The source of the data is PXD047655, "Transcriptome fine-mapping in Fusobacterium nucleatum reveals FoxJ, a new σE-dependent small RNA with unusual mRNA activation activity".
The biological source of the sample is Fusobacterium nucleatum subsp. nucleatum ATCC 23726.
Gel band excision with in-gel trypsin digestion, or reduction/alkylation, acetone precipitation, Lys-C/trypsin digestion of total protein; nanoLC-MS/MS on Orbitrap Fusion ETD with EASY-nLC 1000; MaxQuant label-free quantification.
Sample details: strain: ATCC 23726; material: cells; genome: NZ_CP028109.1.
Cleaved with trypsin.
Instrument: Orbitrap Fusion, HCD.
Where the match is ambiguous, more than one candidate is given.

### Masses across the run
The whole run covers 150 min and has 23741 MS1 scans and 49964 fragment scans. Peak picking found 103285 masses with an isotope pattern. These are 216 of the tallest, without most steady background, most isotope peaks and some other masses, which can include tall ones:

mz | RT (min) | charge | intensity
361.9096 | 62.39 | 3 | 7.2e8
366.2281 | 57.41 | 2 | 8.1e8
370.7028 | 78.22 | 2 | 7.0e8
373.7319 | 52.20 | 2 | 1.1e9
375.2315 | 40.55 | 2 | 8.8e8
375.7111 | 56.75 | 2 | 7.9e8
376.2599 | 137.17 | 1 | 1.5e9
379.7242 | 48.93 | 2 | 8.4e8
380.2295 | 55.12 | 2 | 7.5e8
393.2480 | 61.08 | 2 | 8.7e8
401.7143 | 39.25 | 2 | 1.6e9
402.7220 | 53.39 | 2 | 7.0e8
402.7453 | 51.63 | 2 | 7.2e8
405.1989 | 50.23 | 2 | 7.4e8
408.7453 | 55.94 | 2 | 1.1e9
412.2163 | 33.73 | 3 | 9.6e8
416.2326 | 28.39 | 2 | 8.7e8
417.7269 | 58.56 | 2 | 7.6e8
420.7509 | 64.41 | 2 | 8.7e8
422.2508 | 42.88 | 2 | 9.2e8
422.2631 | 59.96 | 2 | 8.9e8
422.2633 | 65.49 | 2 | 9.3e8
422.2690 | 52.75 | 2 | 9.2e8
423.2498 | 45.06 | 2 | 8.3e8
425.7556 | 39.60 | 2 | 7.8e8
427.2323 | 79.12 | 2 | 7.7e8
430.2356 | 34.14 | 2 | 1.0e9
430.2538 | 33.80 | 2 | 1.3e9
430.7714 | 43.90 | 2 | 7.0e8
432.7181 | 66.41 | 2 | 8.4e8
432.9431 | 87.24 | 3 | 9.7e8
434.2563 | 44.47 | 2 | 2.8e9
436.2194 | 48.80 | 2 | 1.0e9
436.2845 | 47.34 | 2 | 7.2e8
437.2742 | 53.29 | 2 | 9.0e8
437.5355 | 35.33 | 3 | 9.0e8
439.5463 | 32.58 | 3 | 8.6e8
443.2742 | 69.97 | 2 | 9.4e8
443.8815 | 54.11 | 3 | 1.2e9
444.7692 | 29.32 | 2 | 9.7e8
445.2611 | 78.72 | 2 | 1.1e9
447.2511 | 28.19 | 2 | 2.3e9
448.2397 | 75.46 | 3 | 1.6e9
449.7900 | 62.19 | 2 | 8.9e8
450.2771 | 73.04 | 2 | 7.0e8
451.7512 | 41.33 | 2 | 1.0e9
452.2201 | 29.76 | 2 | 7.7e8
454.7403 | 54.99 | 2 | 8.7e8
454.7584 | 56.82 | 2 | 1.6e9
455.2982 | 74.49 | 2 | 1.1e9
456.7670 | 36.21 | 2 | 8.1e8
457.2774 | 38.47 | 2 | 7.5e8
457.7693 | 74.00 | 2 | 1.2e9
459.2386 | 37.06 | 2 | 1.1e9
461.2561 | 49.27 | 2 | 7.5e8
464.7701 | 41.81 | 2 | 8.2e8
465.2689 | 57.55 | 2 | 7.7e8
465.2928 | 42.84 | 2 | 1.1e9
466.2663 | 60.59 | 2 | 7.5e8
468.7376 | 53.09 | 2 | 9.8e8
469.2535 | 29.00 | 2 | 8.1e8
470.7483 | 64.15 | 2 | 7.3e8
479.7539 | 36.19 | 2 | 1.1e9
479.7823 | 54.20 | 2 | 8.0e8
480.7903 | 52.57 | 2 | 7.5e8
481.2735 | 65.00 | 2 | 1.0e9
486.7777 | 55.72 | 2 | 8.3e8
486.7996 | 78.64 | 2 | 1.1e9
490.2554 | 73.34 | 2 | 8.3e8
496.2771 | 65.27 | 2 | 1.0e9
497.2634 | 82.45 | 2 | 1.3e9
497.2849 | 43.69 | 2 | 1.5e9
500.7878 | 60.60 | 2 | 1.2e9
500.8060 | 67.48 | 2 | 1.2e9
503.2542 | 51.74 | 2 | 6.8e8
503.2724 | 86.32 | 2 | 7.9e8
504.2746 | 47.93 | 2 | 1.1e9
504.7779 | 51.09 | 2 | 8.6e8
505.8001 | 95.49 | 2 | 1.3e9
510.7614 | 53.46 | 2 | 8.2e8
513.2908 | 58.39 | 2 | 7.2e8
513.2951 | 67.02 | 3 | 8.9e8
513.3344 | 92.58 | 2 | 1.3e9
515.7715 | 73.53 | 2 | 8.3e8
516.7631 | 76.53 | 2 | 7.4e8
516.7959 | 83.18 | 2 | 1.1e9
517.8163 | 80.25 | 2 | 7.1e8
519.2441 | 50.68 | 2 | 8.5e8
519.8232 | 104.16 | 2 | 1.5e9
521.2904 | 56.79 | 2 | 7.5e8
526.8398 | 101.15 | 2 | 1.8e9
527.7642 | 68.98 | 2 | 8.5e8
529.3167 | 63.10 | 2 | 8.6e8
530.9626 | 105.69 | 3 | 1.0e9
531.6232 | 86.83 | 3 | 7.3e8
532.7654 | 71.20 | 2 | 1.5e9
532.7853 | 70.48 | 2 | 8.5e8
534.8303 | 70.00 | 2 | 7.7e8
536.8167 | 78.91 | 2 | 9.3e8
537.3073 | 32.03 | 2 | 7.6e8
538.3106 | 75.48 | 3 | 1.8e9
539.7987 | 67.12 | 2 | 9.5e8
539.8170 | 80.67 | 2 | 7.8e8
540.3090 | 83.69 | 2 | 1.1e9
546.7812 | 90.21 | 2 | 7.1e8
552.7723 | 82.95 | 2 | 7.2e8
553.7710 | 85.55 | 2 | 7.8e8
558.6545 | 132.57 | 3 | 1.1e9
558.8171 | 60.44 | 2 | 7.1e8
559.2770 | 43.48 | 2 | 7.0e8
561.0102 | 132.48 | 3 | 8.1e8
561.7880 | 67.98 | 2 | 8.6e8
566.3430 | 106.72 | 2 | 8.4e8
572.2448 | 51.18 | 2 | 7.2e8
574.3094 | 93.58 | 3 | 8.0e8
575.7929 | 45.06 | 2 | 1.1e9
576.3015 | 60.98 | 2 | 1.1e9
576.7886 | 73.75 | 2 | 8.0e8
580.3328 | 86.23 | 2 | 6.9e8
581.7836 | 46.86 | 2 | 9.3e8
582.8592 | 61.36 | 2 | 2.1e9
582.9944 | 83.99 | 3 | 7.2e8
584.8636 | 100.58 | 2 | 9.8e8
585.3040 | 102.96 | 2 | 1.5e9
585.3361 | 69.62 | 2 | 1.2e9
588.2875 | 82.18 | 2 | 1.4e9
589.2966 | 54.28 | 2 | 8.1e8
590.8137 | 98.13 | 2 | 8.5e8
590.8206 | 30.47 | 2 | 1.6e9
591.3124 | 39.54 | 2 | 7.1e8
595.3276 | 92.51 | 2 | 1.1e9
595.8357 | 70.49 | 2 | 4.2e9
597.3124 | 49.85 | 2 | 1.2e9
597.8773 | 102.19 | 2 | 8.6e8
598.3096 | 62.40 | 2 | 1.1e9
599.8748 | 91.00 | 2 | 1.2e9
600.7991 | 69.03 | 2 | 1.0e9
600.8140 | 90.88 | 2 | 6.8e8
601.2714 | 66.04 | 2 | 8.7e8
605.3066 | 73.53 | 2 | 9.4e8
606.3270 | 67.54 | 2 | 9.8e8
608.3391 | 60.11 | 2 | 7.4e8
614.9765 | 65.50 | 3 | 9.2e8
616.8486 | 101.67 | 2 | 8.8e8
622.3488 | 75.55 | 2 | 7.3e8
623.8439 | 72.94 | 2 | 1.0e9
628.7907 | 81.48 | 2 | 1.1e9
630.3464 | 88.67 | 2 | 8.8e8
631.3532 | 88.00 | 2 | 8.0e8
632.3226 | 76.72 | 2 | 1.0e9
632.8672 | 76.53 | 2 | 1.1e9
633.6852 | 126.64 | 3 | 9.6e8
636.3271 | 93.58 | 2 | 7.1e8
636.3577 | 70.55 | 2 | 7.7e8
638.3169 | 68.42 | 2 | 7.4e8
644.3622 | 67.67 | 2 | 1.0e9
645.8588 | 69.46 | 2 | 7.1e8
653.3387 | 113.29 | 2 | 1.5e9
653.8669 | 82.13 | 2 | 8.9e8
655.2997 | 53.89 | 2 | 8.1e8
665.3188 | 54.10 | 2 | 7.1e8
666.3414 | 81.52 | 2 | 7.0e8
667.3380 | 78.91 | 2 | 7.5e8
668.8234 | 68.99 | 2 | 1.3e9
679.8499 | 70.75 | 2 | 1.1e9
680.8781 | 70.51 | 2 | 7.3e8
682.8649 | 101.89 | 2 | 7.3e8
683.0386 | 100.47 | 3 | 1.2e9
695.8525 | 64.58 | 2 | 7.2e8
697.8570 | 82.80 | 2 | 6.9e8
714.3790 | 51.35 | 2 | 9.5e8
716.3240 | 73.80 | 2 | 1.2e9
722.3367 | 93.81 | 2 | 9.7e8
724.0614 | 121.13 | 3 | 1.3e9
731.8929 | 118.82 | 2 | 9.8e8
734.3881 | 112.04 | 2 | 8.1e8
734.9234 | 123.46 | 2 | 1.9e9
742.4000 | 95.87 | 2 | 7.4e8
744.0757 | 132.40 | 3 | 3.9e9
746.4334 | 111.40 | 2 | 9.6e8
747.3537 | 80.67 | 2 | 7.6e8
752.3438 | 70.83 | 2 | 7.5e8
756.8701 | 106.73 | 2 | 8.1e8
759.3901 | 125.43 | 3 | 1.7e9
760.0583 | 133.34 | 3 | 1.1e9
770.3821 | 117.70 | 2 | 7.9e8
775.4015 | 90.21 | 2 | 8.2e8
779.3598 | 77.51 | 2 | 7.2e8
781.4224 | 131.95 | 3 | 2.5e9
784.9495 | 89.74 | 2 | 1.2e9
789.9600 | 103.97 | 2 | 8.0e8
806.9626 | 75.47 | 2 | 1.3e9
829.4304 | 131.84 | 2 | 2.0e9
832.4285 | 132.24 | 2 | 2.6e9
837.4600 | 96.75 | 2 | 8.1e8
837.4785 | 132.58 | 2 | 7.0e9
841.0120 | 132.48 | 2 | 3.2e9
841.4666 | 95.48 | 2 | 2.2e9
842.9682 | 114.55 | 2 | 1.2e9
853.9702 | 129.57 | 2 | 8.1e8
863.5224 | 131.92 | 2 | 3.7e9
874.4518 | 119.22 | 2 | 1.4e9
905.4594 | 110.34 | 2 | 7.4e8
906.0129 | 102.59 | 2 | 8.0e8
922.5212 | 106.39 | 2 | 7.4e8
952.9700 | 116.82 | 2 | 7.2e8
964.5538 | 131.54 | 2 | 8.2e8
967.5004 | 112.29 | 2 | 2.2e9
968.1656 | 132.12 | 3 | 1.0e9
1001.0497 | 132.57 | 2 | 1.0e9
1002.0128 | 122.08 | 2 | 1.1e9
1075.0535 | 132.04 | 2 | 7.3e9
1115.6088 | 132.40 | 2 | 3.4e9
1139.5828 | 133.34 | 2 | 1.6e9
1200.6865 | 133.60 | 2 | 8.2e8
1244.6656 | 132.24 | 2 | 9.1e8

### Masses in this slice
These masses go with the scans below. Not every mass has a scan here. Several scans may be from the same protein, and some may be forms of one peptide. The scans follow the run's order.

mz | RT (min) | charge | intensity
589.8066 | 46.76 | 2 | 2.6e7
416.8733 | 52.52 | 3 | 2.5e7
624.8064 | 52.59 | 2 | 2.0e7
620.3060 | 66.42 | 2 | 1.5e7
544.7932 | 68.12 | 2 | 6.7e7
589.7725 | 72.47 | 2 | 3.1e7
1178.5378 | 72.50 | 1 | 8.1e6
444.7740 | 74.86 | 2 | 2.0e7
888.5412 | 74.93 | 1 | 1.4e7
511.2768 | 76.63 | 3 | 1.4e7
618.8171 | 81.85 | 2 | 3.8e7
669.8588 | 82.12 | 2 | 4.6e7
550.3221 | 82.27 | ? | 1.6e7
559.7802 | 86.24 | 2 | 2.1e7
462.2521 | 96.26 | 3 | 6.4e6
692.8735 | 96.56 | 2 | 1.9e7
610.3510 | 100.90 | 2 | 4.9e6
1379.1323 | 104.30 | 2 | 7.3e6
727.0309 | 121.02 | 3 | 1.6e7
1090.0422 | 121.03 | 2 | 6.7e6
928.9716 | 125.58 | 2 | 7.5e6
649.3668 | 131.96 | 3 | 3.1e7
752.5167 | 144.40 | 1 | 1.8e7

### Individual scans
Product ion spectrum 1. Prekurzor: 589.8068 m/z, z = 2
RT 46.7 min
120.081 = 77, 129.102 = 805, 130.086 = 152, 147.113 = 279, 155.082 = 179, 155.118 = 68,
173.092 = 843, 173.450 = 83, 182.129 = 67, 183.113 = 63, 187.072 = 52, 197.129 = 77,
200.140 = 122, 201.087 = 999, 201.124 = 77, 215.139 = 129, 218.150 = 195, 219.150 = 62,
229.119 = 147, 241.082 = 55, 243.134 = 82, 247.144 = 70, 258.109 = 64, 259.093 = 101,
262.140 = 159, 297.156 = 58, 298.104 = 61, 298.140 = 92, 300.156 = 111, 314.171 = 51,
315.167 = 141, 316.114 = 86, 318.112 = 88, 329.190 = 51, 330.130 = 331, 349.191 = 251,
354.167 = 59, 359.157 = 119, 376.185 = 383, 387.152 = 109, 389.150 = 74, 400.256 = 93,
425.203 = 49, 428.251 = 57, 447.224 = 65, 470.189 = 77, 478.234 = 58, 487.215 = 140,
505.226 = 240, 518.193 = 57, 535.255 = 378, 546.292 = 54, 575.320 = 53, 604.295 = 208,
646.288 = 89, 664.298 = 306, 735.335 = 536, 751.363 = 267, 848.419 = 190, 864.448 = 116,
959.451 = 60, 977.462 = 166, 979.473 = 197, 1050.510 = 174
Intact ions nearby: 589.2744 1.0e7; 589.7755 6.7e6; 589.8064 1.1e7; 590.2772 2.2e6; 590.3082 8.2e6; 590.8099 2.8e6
Proposed sequence: KADIFVENDK (secure, 99%)
Protein: UDP-N-acetylmuramoylalanine--D-glutamate ligase (murD, Q8RDQ1)
Matched peaks: 120.081 -> immonium F | 129.102 -> y1-H2O | 130.086 -> y1-NH3 | 147.113 -> y1 | 182.129 -> b2-H2O | 183.113 -> b2-NH3 | 200.140 -> b2 | 262.140 -> y2 | 297.156 -> b3-H2O | 298.140 -> b3-NH3 | 300.156 -> internal ADI | 315.167 -> b3 | 359.157 -> y3-NH3 | 376.185 -> y3 | 400.256 -> a4 | 428.251 -> b4 | 447.224 -> internal ADIF | 487.215 -> y4-H2O | 505.226 -> y4 | 575.320 -> b5 | 604.295 -> y5 | 751.363 -> y6 | 864.448 -> y7 | 979.473 -> y8 | 1050.510 -> y9
Another precursor seems to contribute: AEELAEGEMAK, charge 2, m/z 589.27; its peaks: 201.087 -> b2 | 218.150 -> y2 | 330.130 -> b3 | 349.191 -> y3 | 478.234 -> y4 | 535.255 -> y5 | 664.298 -> y6 | 735.335 -> y7 | 848.419 -> y8 | 977.462 -> y9

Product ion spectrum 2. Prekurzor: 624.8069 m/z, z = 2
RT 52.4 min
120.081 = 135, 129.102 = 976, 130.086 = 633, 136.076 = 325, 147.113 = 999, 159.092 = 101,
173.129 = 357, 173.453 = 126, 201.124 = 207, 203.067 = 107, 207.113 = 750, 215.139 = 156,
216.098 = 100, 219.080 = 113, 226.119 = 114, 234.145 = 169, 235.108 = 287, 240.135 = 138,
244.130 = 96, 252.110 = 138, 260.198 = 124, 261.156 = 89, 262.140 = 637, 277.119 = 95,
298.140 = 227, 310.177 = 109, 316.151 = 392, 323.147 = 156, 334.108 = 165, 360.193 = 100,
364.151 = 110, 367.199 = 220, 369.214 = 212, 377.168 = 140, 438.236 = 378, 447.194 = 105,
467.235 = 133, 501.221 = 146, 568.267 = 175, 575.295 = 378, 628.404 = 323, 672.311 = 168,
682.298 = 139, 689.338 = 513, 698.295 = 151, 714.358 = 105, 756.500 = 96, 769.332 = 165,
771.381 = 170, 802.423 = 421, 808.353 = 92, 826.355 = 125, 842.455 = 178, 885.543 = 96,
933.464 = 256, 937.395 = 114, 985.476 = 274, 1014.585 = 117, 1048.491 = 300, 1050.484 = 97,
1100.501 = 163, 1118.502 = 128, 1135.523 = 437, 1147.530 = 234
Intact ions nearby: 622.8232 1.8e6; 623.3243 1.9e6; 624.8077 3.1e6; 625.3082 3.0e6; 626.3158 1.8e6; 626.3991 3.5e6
Proposed sequence: ISDMLNHAGYK (secure, 99%)
Protein: UDP-N-acetylmuramoylalanine--D-glutamate ligase (murD, Q8RDQ1)
Matched peaks: 129.102 -> y1-H2O | 130.086 -> y1-NH3 | 136.076 -> immonium Y | 147.113 -> y1 | 173.129 -> a2 | 201.124 -> b2 | 203.067 -> internal SD | 252.110 -> internal NH | 298.140 -> b3-H2O | 310.177 -> y2 | 316.151 -> b3 | 323.147 -> internal NHA | 334.108 -> internal SDM | 367.199 -> y3 | 438.236 -> y4 | 447.194 -> b4 | 467.235 -> y8++ | 568.267 -> y10++ | 575.295 -> y5 | 672.311 -> y6-NH3 | 689.338 -> y6 | 802.423 -> y7 | 933.464 -> y8 | 1048.491 -> y9 | 1118.502 -> y10-NH3 | 1135.523 -> y10
Another precursor seems to contribute: NEM(+15.99)VTHPLEEAC(+57.02)SVDK, charge 3, m/z 625.61; its peaks: 262.140 -> y2 | 808.353 -> y7 | 937.395 -> y8 | 1050.484 -> y9 | 1147.530 -> y10

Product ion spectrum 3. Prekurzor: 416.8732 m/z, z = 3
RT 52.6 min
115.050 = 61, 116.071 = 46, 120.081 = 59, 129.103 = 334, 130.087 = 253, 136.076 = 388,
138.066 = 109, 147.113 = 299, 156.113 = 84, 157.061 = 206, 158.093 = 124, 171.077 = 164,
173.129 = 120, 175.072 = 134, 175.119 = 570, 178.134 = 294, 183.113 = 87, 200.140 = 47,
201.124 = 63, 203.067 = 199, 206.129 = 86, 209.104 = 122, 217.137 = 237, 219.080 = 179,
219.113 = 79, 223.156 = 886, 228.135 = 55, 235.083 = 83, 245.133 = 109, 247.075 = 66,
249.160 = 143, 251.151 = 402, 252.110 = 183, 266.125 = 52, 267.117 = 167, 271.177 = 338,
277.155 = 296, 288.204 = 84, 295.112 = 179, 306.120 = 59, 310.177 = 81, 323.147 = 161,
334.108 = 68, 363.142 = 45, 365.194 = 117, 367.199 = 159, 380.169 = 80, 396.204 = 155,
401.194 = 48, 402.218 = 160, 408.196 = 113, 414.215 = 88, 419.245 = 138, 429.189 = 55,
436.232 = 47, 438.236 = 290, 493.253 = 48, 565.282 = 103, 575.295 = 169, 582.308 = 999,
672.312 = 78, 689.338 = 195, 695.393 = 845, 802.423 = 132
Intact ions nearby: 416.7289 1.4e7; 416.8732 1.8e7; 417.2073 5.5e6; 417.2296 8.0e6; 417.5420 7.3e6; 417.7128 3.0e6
Same neutral mass as scan 2, in a different charge state and at about the same time. The peaks in common include that scan's b2, y1, y2, y3, y4, y5, y6 and y7.
Proposed sequence: ISDMLNHAGYK (secure, 99%)
Protein: UDP-N-acetylmuramoylalanine--D-glutamate ligase (murD, Q8RDQ1)
Matched peaks: 129.103 -> y1-H2O | 130.087 -> y1-NH3 | 136.076 -> immonium Y | 147.113 -> y1 | 173.129 -> a2 | 183.113 -> b2-H2O | 201.124 -> b2 | 310.177 -> y2 | 367.199 -> y3 | 438.236 -> y4 | 575.295 -> y5 | 672.312 -> y6-NH3 | 689.338 -> y6 | 802.423 -> y7

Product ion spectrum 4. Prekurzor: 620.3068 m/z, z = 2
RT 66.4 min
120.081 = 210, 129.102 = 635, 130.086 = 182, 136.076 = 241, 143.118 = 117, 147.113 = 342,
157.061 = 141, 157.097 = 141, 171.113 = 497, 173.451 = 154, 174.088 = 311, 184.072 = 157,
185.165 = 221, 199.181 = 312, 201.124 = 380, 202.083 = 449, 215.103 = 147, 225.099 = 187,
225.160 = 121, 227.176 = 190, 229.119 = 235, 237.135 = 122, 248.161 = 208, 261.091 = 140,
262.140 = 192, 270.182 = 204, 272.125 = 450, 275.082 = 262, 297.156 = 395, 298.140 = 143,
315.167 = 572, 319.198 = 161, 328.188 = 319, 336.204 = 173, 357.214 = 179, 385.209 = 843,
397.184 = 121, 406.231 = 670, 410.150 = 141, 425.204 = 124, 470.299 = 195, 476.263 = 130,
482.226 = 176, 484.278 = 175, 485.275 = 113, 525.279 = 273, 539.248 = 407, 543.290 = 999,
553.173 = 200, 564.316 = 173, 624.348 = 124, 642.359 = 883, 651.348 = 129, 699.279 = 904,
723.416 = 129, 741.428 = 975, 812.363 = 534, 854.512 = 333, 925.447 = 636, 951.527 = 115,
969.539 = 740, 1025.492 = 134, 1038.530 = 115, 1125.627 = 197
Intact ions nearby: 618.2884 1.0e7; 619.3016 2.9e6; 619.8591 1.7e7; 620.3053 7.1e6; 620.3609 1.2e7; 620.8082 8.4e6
Proposed sequence: NSILIC(+57.02)GGYDK (secure, 99%)
Protein: UDP-N-acetylmuramoylalanine--D-glutamate ligase (murD, Q8RDQ1)
Matched peaks: 129.102 -> y1-H2O | 130.086 -> y1-NH3 | 136.076 -> immonium Y | 147.113 -> y1 | 174.088 -> a2 | 184.072 -> b2-H2O | 202.083 -> b2 | 262.140 -> y2 | 275.082 -> internal C(+57.02)GG | 297.156 -> b3-H2O | 298.140 -> b3-NH3 | 315.167 -> b3 | 425.204 -> y3 | 482.226 -> y4 | 539.248 -> y5 | 699.279 -> y6 | 812.363 -> y7 | 925.447 -> y8 | 1038.530 -> y9
Another precursor seems to contribute: LGVDIVVHSATK, charge 2, m/z 619.86; its peaks: 171.113 -> b2 | 248.161 -> y2 | 270.182 -> b3 | 319.198 -> y3 | 385.209 -> b4 | 406.231 -> y4 | 543.290 -> y5 | 642.359 -> y6 | 741.428 -> y7 | 854.512 -> y8 | 969.539 -> y9 | 1125.627 -> y11

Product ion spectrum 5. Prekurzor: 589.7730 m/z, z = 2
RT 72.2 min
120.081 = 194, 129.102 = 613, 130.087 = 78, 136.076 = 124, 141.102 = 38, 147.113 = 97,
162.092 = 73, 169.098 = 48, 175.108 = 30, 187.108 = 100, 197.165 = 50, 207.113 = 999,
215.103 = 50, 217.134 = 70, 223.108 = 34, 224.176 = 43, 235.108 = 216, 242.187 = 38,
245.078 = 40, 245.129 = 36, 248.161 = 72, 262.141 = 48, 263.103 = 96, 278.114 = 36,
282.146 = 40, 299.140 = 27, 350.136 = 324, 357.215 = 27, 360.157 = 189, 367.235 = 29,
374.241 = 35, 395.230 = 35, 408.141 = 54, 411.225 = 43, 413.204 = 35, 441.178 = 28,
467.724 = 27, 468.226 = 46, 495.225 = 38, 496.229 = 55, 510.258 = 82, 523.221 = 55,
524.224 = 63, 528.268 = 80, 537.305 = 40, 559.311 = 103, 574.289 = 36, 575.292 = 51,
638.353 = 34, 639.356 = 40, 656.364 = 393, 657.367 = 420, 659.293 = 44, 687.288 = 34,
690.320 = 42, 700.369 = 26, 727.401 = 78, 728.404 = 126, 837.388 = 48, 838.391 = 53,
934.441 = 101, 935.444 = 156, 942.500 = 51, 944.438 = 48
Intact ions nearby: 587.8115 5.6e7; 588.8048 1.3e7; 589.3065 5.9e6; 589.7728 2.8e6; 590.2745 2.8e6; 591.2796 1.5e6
Proposed sequence: SFDEYYNIK (secure, 99%)
Protein: a variant or close relative of UDP-N-acetylmuramoylalanine--D-glutamate ligase (murD, Q8RDQ1)
Matched peaks: 120.081 -> immonium F | 129.102 -> y1-H2O | 130.087 -> y1-NH3 | 136.076 -> immonium Y | 147.113 -> y1 | 207.113 -> a2 | 235.108 -> b2 | 242.187 -> y2-H2O | 350.136 -> b3 | 357.215 -> y3-NH3 | 374.241 -> y3 | 408.141 -> internal DEY | 441.178 -> internal YYN | 537.305 -> y4 | 700.369 -> y5 | 944.438 -> y7

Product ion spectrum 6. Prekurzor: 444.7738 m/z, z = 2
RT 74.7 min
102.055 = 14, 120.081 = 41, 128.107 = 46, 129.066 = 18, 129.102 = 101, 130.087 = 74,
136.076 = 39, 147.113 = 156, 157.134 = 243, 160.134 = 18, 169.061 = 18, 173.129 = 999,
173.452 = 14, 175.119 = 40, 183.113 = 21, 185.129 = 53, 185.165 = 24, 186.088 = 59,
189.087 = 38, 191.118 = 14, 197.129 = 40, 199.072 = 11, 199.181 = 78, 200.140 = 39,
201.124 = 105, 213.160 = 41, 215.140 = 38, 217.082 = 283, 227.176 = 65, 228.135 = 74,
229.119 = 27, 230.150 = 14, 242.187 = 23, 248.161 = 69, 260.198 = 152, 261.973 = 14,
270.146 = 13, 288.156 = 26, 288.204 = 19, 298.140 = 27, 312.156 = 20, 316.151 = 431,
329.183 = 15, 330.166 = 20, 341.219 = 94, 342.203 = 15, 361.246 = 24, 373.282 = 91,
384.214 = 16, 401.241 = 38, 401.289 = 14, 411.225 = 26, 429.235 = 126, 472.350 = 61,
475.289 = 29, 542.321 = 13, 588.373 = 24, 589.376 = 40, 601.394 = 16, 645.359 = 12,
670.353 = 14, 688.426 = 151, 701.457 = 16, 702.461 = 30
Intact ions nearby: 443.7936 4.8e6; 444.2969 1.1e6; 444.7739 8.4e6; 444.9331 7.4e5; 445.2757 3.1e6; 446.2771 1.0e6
Proposed sequence: SLSEVLLK (probable, 95%)
Protein: UDP-N-acetylmuramoylalanine--D-glutamate ligase (murD, Q8RDQ1)
Matched peaks: 102.055 -> immonium E | 129.102 -> y1-H2O | 130.087 -> y1-NH3 | 147.113 -> y1 | 173.129 -> a2 | 183.113 -> b2-H2O | 185.165 -> internal VL-CO | 189.087 -> internal SE-CO | 199.072 -> internal SE-H2O | 199.181 -> internal LL-CO | 201.124 -> b2 | 213.160 -> internal VL | 217.082 -> internal SE | 227.176 -> internal LL | 229.119 -> internal EV | 242.187 -> y2-H2O | 260.198 -> y2 | 270.146 -> b3-H2O | 288.156 -> b3 | 298.140 -> internal SEV-H2O | 312.156 -> internal LSE-H2O | 316.151 -> internal SEV | 330.166 -> internal LSE | 342.203 -> internal EVL | 373.282 -> y3 | 429.235 -> internal LSEV | 472.350 -> y4 | 601.394 -> y5 | 688.426 -> y6

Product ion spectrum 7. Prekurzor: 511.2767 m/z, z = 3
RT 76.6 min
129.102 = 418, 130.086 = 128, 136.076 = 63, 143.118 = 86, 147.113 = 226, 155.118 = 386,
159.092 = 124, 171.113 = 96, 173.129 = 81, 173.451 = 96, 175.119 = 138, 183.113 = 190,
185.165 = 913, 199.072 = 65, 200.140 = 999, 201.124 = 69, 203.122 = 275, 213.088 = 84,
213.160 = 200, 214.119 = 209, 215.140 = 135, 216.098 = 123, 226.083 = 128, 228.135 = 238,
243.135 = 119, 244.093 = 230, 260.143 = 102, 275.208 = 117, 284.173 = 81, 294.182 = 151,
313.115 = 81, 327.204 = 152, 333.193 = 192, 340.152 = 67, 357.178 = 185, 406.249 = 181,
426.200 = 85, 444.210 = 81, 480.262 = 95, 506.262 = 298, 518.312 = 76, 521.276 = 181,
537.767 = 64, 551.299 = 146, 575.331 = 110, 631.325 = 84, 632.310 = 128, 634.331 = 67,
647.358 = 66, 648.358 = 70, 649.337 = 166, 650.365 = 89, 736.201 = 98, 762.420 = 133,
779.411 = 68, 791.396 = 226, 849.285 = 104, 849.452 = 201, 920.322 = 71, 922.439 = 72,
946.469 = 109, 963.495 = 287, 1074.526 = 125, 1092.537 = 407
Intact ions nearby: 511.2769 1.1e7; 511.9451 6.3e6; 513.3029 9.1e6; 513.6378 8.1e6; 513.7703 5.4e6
Proposed sequence: LVNIENSLQDMKK (uncertain, 50%) or LVNLENSLQDMKK (uncertain, 50%)
The I/L forms fit the peaks equally well.
Protein: a variant or close relative of UDP-N-acetylmuramoylalanine--D-glutamate ligase (murD, Q8RDQ1)
Matched peaks for the first candidate: 129.102 -> y1-H2O | 130.086 -> y1-NH3 | 147.113 -> y1 | 185.165 -> a2 | 213.160 -> b2 | 275.208 -> y2 | 327.204 -> b3 | 357.178 -> internal NIE | 406.249 -> y3 | 444.210 -> internal IENS | 521.276 -> y4 | 537.767 -> y9-H2O++ | 631.325 -> y5-H2O | 632.310 -> y5-NH3 | 649.337 -> y5 | 762.420 -> y6 | 849.452 -> y7 | 946.469 -> y8-NH3 | 963.495 -> y8 | 1074.526 -> y9-H2O | 1092.537 -> y9

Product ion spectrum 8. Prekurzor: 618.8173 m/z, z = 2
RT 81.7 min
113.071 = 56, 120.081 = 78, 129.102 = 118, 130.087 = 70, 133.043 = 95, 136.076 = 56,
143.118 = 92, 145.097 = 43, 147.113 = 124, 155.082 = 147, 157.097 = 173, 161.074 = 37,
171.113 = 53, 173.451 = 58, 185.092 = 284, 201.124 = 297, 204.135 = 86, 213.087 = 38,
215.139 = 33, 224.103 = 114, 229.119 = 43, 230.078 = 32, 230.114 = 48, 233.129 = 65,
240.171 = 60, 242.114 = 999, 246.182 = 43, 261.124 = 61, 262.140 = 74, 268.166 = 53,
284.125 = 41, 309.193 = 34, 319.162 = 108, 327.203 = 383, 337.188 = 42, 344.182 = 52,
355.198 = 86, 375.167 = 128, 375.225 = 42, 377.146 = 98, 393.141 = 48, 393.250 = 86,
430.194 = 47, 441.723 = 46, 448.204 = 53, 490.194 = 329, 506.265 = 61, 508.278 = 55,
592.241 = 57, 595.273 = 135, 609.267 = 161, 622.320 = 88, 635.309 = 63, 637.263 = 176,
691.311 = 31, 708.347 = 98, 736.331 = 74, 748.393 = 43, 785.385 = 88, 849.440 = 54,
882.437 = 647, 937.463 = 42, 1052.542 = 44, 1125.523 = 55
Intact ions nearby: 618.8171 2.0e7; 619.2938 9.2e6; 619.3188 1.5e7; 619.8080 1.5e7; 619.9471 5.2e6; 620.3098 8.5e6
Proposed sequence: SPGIPYNDFVK (secure, 99%)
Protein: UDP-N-acetylmuramoylalanine--D-glutamate ligase (murD, Q8RDQ1)
Matched peaks: 120.081 -> immonium F | 129.102 -> y1-H2O | 130.087 -> y1-NH3 | 136.076 -> immonium Y | 147.113 -> y1 | 155.082 -> internal PG | 157.097 -> a2 | 185.092 -> b2 | 224.103 -> b3-H2O | 230.078 -> internal ND | 233.129 -> internal PY-CO | 242.114 -> b3 | 246.182 -> y2 | 261.124 -> internal PY | 268.166 -> internal PGI | 327.203 -> a4 | 337.188 -> b4-H2O | 355.198 -> b4 | 375.167 -> internal PYN | 377.146 -> internal NDF | 393.141 -> internal YND | 393.250 -> y3 | 441.723 -> y7++ | 490.194 -> internal PYND | 508.278 -> y4 | 622.320 -> y5 | 637.263 -> internal PYNDF | 736.331 -> internal PYNDFV | 785.385 -> y6 | 882.437 -> y7 | 1052.542 -> y9
Another precursor seems to contribute: IGMTQIFEDGK, charge 2, m/z 619.81; its peaks: 171.113 -> b2 | 204.135 -> y2 | 319.162 -> y3 | 448.204 -> y4 | 595.273 -> y5 | 937.463 -> y8 | 1125.523 -> y10

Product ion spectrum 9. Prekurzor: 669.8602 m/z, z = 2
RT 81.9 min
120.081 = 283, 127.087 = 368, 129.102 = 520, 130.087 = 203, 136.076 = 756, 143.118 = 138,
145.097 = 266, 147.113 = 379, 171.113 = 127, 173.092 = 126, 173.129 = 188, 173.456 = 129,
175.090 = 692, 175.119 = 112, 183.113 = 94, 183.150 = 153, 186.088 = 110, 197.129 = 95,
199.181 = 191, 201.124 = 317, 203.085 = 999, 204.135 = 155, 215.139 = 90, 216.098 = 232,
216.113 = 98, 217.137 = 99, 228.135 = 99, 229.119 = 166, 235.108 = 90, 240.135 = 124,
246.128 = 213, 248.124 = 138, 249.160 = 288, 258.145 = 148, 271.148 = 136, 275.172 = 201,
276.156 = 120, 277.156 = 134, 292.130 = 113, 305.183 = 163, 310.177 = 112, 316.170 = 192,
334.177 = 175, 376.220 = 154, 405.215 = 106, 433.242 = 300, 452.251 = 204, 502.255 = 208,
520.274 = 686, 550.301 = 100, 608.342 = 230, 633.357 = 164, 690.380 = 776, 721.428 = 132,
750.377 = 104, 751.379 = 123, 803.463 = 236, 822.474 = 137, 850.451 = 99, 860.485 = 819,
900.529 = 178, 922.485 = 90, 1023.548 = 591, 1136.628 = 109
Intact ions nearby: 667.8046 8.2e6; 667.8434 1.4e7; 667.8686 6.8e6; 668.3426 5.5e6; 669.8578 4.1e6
Proposed sequence: AMIYGLGISGTGAK (secure, 99%)
Protein: UDP-N-acetylmuramoylalanine--D-glutamate ligase (murD, Q8RDQ1)
Matched peaks: 129.102 -> y1-H2O | 130.087 -> y1-NH3 | 136.076 -> immonium Y | 143.118 -> internal GL-CO | 147.113 -> y1 | 171.113 -> internal GL | 175.090 -> a2 | 201.124 -> y2-NH3 | 203.085 -> b2 | 216.098 -> internal GTG | 228.135 -> internal GLG | 249.160 -> internal IY-CO | 258.145 -> y3-NH3 | 275.172 -> y3 | 277.156 -> internal IY | 316.170 -> b3 | 334.177 -> internal IYG | 376.220 -> y4 | 433.242 -> y5 | 520.274 -> y6 | 633.357 -> y7 | 690.380 -> y8 | 803.463 -> y9 | 860.485 -> y10 | 1023.548 -> y11 | 1136.628 -> y12

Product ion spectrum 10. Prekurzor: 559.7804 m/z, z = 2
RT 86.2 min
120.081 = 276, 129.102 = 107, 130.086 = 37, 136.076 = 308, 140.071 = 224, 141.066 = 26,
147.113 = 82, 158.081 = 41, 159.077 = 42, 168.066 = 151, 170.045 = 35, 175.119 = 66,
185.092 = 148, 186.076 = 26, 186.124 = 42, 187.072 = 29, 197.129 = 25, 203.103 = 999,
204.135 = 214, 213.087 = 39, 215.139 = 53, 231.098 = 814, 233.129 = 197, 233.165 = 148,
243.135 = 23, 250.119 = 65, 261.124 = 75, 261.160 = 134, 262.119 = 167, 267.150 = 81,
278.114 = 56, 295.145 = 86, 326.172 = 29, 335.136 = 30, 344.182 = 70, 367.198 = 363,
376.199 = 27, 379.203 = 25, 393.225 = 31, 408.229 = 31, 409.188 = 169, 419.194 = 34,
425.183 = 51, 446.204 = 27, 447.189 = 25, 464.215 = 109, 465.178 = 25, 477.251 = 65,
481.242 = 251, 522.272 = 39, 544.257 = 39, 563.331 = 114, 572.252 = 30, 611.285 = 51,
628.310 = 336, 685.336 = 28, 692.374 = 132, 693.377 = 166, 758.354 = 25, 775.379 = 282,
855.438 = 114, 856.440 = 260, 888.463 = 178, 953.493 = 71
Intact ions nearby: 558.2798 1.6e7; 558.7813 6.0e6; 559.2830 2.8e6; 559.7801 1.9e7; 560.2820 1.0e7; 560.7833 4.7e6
Proposed sequence: TELFFNYGK (secure, 99%)
Protein: UDP-N-acetylmuramoylalanine--D-glutamate ligase (murD, Q8RDQ1)
Matched peaks: 120.081 -> immonium F | 129.102 -> y1-H2O | 130.086 -> y1-NH3 | 136.076 -> immonium Y | 147.113 -> y1 | 186.124 -> y2-H2O | 203.103 -> a2 | 204.135 -> y2 | 213.087 -> b2-H2O | 215.139 -> internal EL-CO | 231.098 -> b2 | 233.165 -> internal LF-CO | 243.135 -> internal EL | 250.119 -> internal NY-CO | 261.160 -> internal LF | 262.119 -> internal FN | 267.150 -> internal FF-CO | 278.114 -> internal NY | 295.145 -> internal FF | 326.172 -> b3-H2O | 335.136 -> internal NYG | 344.182 -> b3 | 367.198 -> y3 | 408.229 -> internal LFF | 409.188 -> internal FFN | 425.183 -> internal FNY | 464.215 -> y4-NH3 | 481.242 -> y4 | 522.272 -> internal LFFN | 572.252 -> internal FFNY | 611.285 -> y5-NH3 | 628.310 -> y5 | 758.354 -> y6-NH3 | 775.379 -> y6 | 888.463 -> y7
Another precursor seems to contribute: YPYEGIFAR, charge 2, m/z 558.28; its peaks: 175.119 -> y1 | 261.124 -> b2 | 393.225 -> y3 | 563.331 -> y5 | 692.374 -> y6 | 855.438 -> y7

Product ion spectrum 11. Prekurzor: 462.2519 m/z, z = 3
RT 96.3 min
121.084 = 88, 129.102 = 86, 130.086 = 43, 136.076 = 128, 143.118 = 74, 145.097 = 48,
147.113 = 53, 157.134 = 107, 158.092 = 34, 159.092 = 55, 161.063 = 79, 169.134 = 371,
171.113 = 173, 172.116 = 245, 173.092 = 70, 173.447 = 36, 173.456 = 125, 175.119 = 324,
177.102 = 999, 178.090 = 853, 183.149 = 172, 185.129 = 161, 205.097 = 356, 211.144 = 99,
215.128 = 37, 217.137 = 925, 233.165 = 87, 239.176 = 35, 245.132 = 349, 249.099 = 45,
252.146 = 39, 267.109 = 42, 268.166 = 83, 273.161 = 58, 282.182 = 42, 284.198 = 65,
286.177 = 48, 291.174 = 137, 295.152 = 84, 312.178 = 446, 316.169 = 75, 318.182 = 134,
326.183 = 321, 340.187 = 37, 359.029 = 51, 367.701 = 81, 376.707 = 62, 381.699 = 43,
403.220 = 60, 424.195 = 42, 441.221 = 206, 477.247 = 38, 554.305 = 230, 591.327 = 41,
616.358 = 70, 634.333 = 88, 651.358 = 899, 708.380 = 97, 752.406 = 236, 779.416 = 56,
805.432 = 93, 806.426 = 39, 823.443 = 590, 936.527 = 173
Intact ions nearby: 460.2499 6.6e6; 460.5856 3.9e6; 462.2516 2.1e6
Proposed sequence: GFLMIATPLEHR (secure, 99%)
Protein: a variant or close relative of UDP-N-acetylmuramoylalanine--D-glutamate ligase (murD, Q8RDQ1)
Matched peaks: 145.097 -> internal AT-CO | 157.134 -> internal IA-CO | 158.092 -> y1-NH3 | 173.092 -> internal AT | 175.119 -> y1 | 177.102 -> a2 | 183.149 -> internal PL-CO | 185.129 -> internal IA | 205.097 -> b2 | 211.144 -> internal PL | 217.137 -> internal LM-CO | 245.132 -> internal LM | 249.099 -> internal EH-H2O | 267.109 -> internal EH | 268.166 -> internal IAT-H2O | 286.177 -> internal IAT | 295.152 -> y2-NH3 | 312.178 -> y2 | 316.169 -> internal MIA | 318.182 -> b3 | 326.183 -> y5++ | 340.187 -> internal PLE | 367.701 -> y6-H2O++ | 376.707 -> y6++ | 403.220 -> y7-H2O++ | 424.195 -> y3-NH3 | 441.221 -> y3 | 477.247 -> internal PLEH | 554.305 -> y4 | 634.333 -> y5-NH3 | 651.358 -> y5 | 752.406 -> y6 | 805.432 -> y7-H2O | 823.443 -> y7 | 936.527 -> y8

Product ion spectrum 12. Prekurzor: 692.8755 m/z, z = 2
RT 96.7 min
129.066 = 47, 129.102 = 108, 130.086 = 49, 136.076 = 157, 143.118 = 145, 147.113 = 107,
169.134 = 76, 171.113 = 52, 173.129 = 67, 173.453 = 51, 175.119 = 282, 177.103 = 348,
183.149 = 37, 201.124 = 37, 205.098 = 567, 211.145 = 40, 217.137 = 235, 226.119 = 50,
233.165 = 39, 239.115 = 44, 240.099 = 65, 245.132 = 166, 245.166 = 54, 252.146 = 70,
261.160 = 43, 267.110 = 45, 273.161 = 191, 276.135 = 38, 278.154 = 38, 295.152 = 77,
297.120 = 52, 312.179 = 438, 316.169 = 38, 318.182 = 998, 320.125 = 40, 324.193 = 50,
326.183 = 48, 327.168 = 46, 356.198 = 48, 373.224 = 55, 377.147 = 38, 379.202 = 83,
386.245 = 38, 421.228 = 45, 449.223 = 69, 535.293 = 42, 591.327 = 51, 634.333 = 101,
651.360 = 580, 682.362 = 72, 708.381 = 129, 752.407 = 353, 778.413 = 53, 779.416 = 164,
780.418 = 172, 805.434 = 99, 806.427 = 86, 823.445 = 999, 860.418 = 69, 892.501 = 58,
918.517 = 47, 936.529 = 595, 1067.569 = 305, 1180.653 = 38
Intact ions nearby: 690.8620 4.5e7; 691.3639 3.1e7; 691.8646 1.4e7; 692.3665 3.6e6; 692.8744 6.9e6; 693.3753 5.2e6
The same neutral mass as scan 11, in a different charge state and at about the same time. Shared peaks include scan 11's b2, b3, y1, y2, y5, y6, y7 and y8.
Proposed sequence: GFLMIATPLEHR (secure, 99%)
Protein: a variant or close relative of UDP-N-acetylmuramoylalanine--D-glutamate ligase (murD, Q8RDQ1)
Matched peaks: 175.119 -> y1 | 177.103 -> a2 | 183.149 -> internal PL-CO | 205.098 -> b2 | 211.145 -> internal PL | 217.137 -> internal LM-CO | 233.165 -> internal FL-CO | 239.115 -> internal EH-CO | 245.132 -> internal LM | 261.160 -> internal FL | 267.110 -> internal EH | 295.152 -> y2-NH3 | 312.179 -> y2 | 316.169 -> internal MIA | 318.182 -> b3 | 421.228 -> a4 | 449.223 -> b4 | 634.333 -> y5-NH3 | 651.360 -> y5 | 752.407 -> y6 | 805.434 -> y7-H2O | 823.445 -> y7 | 918.517 -> y8-H2O | 936.529 -> y8 | 1067.569 -> y9 | 1180.653 -> y10

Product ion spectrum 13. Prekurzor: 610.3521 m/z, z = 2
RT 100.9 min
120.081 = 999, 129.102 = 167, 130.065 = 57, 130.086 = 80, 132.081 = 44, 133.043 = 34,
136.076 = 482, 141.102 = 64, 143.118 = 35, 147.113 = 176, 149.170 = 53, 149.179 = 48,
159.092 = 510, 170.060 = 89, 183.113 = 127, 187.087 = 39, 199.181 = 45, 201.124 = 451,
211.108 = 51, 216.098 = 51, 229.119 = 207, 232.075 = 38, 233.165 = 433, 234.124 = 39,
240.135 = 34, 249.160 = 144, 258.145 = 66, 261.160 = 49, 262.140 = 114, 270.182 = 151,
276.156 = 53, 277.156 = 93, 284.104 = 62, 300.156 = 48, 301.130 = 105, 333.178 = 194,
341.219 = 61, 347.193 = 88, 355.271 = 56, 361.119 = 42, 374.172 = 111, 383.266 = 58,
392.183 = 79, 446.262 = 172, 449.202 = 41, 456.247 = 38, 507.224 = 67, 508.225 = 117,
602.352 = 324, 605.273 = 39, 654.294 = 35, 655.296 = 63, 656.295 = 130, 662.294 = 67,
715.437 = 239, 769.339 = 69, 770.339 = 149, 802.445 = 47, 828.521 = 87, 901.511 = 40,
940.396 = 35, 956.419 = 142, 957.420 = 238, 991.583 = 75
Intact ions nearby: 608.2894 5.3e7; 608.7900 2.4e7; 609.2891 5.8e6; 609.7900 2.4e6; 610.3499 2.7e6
Proposed sequence: EVYLIGVIADK (secure, 99%)
Protein: UDP-N-acetylmuramoylalanine--D-glutamate ligase (murD, Q8RDQ1)
Matched peaks: 129.102 -> y1-H2O | 130.086 -> y1-NH3 | 136.076 -> immonium Y | 147.113 -> y1 | 201.124 -> a2 | 211.108 -> b2-H2O | 229.119 -> b2 | 262.140 -> y2 | 270.182 -> internal IGV | 300.156 -> internal IAD | 333.178 -> y3 | 341.219 -> internal GVIA | 374.172 -> b3-H2O | 383.266 -> internal LIGV | 392.183 -> b3 | 446.262 -> y4 | 602.352 -> y6 | 715.437 -> y7 | 828.521 -> y8 | 991.583 -> y9

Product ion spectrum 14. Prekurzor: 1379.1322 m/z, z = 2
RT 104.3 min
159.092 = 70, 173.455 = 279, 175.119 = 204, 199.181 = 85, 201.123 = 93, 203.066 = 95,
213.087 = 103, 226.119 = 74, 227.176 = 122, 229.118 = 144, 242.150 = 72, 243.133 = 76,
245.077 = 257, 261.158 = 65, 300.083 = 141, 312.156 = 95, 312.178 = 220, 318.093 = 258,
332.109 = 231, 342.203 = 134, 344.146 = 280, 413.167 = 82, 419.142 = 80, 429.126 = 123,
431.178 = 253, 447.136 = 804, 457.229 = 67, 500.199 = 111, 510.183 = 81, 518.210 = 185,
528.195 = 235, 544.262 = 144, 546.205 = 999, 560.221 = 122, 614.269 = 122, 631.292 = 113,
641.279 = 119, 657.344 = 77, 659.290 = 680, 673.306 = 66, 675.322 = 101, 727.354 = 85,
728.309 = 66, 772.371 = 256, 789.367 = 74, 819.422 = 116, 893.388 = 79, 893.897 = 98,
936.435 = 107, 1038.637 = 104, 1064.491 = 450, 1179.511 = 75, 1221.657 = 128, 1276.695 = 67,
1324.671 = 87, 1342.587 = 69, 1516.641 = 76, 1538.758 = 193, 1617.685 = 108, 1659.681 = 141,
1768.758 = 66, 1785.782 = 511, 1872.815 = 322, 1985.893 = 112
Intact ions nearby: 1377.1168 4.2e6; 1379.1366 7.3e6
Proposed sequence: DSDEVILLSPATSSYDQFNSFEHR (secure, 99%)
Protein: UDP-N-acetylmuramoylalanine--D-glutamate ligase (murD, Q8RDQ1)
Matched peaks: 175.119 -> y1 | 199.181 -> internal IL-CO | 201.123 -> internal LS | 203.066 -> b2 | 227.176 -> internal IL | 229.118 -> internal EV | 245.077 -> internal DE | 300.083 -> b3-H2O | 312.178 -> y2 | 318.093 -> b3 | 332.109 -> internal SDE | 342.203 -> internal EVI | 344.146 -> internal DEV | 419.142 -> a4 | 429.126 -> b4-H2O | 431.178 -> internal SDEV | 447.136 -> b4 | 457.229 -> internal DEVI | 518.210 -> a5 | 528.195 -> b5-H2O | 546.205 -> b5 | 631.292 -> a6 | 641.279 -> b6-H2O | 659.290 -> b6 | 675.322 -> y5 | 772.371 -> b7 | 789.367 -> y6 | 893.388 -> y15++ | 893.897 -> y15++ isotope | 936.435 -> y7 | 1064.491 -> y8 | 1179.511 -> y9 | 1342.587 -> y10 | 1516.641 -> y12 | 1617.685 -> y13 | 1768.758 -> y15-NH3 | 1785.782 -> y15 | 1872.815 -> y16 | 1985.893 -> y17

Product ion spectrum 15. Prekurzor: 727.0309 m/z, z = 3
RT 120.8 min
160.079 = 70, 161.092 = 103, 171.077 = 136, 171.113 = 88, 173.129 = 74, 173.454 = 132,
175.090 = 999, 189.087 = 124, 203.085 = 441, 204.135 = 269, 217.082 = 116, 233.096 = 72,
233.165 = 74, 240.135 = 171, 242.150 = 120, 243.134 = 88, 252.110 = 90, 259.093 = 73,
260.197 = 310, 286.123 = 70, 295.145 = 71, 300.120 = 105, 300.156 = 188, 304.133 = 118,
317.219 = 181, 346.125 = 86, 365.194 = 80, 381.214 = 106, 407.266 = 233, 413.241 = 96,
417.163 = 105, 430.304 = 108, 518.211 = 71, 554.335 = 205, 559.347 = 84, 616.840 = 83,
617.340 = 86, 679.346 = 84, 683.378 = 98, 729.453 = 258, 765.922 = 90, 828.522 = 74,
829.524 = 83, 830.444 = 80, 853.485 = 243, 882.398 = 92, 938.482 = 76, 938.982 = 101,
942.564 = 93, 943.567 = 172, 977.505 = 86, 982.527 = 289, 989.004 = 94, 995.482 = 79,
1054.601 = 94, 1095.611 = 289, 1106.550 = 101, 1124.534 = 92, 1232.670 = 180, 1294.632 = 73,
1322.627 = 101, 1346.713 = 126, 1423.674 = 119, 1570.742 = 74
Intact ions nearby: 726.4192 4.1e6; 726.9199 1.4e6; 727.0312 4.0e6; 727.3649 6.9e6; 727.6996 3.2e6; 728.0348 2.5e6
Proposed sequence: AMTSEEALNHLEGLEFFIK (secure, 99%)
Protein: UDP-N-acetylmuramoylalanine--D-glutamate ligase (murD, Q8RDQ1)
Matched peaks: 161.092 -> internal TS-CO | 171.077 -> internal TS-H2O | 171.113 -> internal GL | 175.090 -> a2 | 189.087 -> internal TS | 203.085 -> b2 | 204.135 -> y3++ | 217.082 -> internal SE | 233.096 -> internal MT | 243.134 -> internal LE | 252.110 -> internal NH | 259.093 -> internal EE | 260.197 -> y2 | 286.123 -> b3-H2O | 295.145 -> internal FF | 300.156 -> internal LEG | 304.133 -> b3 | 346.125 -> internal SEE | 365.194 -> internal LNH | 407.266 -> y3 | 413.241 -> internal LEGL | 417.163 -> internal SEEA | 554.335 -> y4 | 616.840 -> y10++ | 617.340 -> y10++ isotope | 683.378 -> y5 | 765.922 -> y13++ | 830.444 -> y14++ | 853.485 -> y7 | 938.482 -> y16++ | 938.982 -> y16++ isotope | 982.527 -> y8 | 989.004 -> y17++ | 1095.611 -> y9 | 1232.670 -> y10 | 1346.713 -> y11

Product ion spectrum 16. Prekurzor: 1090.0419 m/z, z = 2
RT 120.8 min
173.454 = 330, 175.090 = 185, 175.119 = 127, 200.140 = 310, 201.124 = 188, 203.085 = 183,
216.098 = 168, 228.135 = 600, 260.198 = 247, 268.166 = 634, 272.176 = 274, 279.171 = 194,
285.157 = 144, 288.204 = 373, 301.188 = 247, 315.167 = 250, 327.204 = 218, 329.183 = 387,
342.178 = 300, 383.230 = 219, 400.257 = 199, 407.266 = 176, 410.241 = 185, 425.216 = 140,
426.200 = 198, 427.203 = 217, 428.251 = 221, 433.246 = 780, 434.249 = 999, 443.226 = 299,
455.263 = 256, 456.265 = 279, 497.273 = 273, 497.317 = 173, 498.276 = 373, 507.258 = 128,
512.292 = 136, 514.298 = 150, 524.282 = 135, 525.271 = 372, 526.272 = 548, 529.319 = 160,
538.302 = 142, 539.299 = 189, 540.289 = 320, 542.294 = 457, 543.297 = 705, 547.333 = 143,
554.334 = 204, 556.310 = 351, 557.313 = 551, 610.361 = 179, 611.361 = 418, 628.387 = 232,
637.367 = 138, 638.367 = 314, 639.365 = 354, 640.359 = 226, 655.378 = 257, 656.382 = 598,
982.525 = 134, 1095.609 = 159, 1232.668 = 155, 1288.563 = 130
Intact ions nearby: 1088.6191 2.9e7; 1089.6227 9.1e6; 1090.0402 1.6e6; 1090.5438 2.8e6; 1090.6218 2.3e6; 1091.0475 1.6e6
The same neutral mass as scan 15, in a different charge state and at about the same time. Recurring here: that scan's b2, y2, y3, y4, y8, y9 and y10.
Proposed sequence: AMTSEEALNHLEGLEFFIK (probable, 90%)
Protein: UDP-N-acetylmuramoylalanine--D-glutamate ligase (murD, Q8RDQ1)
Matched peaks: 175.090 -> a2 | 203.085 -> b2 | 260.198 -> y2 | 407.266 -> y3 | 539.299 -> y9-H2O++ | 554.334 -> y4 | 982.525 -> y8 | 1095.609 -> y9 | 1232.668 -> y10

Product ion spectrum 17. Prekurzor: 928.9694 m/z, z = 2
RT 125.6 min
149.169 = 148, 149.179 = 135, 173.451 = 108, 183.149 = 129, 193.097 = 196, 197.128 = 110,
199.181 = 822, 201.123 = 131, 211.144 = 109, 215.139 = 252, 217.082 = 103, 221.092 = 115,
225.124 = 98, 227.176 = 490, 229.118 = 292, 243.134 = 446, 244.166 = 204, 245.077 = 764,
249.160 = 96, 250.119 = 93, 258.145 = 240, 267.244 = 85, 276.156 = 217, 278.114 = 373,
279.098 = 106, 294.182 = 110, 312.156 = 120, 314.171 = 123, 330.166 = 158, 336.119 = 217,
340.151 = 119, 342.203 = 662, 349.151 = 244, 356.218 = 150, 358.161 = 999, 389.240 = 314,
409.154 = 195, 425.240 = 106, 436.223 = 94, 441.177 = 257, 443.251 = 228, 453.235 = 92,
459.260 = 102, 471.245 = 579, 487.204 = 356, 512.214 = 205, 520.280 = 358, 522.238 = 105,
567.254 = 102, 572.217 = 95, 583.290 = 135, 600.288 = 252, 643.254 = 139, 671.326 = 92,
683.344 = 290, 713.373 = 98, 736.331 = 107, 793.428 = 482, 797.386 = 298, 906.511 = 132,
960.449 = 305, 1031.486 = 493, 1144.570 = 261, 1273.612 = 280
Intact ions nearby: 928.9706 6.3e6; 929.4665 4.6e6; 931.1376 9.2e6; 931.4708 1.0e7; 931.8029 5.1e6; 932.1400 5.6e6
Proposed sequence: ILDEIEIAYNYMIEK (secure, 99%)
Protein: UDP-N-acetylmuramoylalanine--D-glutamate ligase (murD, Q8RDQ1)
Matched peaks: 199.181 -> a2 | 227.176 -> b2 | 258.145 -> y2-H2O | 276.156 -> y2 | 314.171 -> internal EIA | 340.151 -> internal LDE-H2O | 342.203 -> b3 | 349.151 -> internal AYN | 356.218 -> internal IEI | 358.161 -> internal LDE | 389.240 -> y3 | 409.154 -> internal NYM | 441.177 -> internal YNY | 443.251 -> a4 | 453.235 -> b4-H2O | 471.245 -> b4 | 487.204 -> internal DEIE | 512.214 -> internal AYNY | 520.280 -> y4 | 522.238 -> internal NYMI | 572.217 -> internal YNYM | 683.344 -> y5 | 713.373 -> b6 | 797.386 -> y6 | 960.449 -> y7 | 1031.486 -> y8 | 1144.570 -> y9 | 1273.612 -> y10

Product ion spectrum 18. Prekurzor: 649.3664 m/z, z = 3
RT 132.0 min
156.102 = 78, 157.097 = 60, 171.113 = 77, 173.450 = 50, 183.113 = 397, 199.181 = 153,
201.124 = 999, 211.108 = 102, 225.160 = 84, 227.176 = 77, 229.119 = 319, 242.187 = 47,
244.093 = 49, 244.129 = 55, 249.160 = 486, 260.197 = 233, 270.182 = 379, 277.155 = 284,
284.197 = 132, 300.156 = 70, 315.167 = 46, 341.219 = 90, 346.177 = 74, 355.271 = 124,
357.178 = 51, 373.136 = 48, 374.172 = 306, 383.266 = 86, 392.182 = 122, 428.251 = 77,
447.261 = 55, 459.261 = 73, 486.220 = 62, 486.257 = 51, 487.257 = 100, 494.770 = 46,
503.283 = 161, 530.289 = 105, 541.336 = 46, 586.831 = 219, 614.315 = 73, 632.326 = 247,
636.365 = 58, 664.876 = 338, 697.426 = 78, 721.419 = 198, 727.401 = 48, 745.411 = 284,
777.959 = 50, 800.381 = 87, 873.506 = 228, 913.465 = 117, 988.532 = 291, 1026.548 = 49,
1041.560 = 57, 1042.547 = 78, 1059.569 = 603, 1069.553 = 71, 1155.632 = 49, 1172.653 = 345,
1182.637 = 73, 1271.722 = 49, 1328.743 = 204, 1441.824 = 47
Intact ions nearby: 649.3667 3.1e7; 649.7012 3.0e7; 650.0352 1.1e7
Relative to scan 13, this peptide measures about 726.39 Da heavier. Recurring here: that scan's b2 and b3. Moved by the same mass: scan 13's y1 to 873.506 (y7 here), y2 to 988.532 (y8 here), y3 to 1059.569 (y9 here), y4 to 1172.653 (y10 here), y6 to 1328.743 (y12 here).
Proposed sequence: EVYLIGVIADKIENELK (secure, 99%)
Protein: UDP-N-acetylmuramoylalanine--D-glutamate ligase (murD, Q8RDQ1)
Matched peaks: 157.097 -> internal GV | 171.113 -> internal IG | 199.181 -> internal LI-CO | 201.124 -> a2 | 211.108 -> b2-H2O | 227.176 -> internal LI | 229.119 -> b2 | 242.187 -> y2-H2O | 244.093 -> internal EN | 244.129 -> internal DK | 249.160 -> internal YL-CO | 260.197 -> y2 | 270.182 -> internal IGV | 277.155 -> internal YL | 284.197 -> internal LIG | 300.156 -> internal IAD | 315.167 -> internal ADK | 341.219 -> internal GVIA | 357.178 -> internal IEN | 373.136 -> internal ENE | 374.172 -> b3-H2O | 383.266 -> internal LIGV | 392.182 -> b3 | 428.251 -> y7-H2O++ | 447.261 -> internal YLIG | 486.220 -> internal IENE | 486.257 -> y4-NH3 | 487.257 -> b4-H2O | 494.770 -> y8++ | 503.283 -> y4 | 530.289 -> y9++ | 586.831 -> y10++ | 614.315 -> y5-H2O | 632.326 -> y5 | 636.365 -> y11++ | 664.876 -> y12++ | 721.419 -> y13++ | 727.401 -> y6-H2O | 745.411 -> y6 | 777.959 -> y14++ | 873.506 -> y7 | 988.532 -> y8 | 1041.560 -> y9-H2O | 1042.547 -> y9-NH3 | 1059.569 -> y9 | 1155.632 -> y10-NH3 | 1172.653 -> y10 | 1271.722 -> y11 | 1328.743 -> y12 | 1441.824 -> y13

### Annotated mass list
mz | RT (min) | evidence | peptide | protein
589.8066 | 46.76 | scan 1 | KADIFVENDK | murD
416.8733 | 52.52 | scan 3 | ISDMLNHAGYK | murD
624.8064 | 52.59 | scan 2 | ISDMLNHAGYK | murD
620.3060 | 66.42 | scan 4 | NSILIC(+57.02)GGYDK | murD
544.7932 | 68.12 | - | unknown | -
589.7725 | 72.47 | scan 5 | SFDEYYNIK | a variant or close relative of murD
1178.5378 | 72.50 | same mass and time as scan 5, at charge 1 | SFDEYYNIK | a variant or close relative of murD
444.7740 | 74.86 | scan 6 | SLSEVLLK | murD
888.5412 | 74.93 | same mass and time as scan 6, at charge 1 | SLSEVLLK | murD
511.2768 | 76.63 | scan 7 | LVNIENSLQDMKK (I or L uncertain) | a variant or close relative of murD
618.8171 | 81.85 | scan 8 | SPGIPYNDFVK | murD
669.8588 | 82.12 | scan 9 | AMIYGLGISGTGAK | murD
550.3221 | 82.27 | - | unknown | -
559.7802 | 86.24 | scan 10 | TELFFNYGK | murD
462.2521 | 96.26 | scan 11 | GFLMIATPLEHR | a variant or close relative of murD
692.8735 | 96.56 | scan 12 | GFLMIATPLEHR | a variant or close relative of murD
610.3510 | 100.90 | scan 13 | EVYLIGVIADK | murD
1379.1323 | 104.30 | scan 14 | DSDEVILLSPATSSYDQFNSFEHR | murD
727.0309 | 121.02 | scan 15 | AMTSEEALNHLEGLEFFIK | murD
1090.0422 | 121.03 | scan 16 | AMTSEEALNHLEGLEFFIK | murD
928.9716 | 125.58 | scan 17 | ILDEIEIAYNYMIEK | murD
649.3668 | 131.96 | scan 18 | EVYLIGVIADKIENELK | murD
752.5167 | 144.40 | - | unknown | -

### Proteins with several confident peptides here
- Scans 1, 2, 3, 4, 5, 6, 7, 8, 9, 10, 11, 12, 13, 14, 15, 16, 17 and 18: 15 peptides of UDP-N-acetylmuramoylalanine--D-glutamate ligase (murD, Q8RDQ1) or of its close relatives.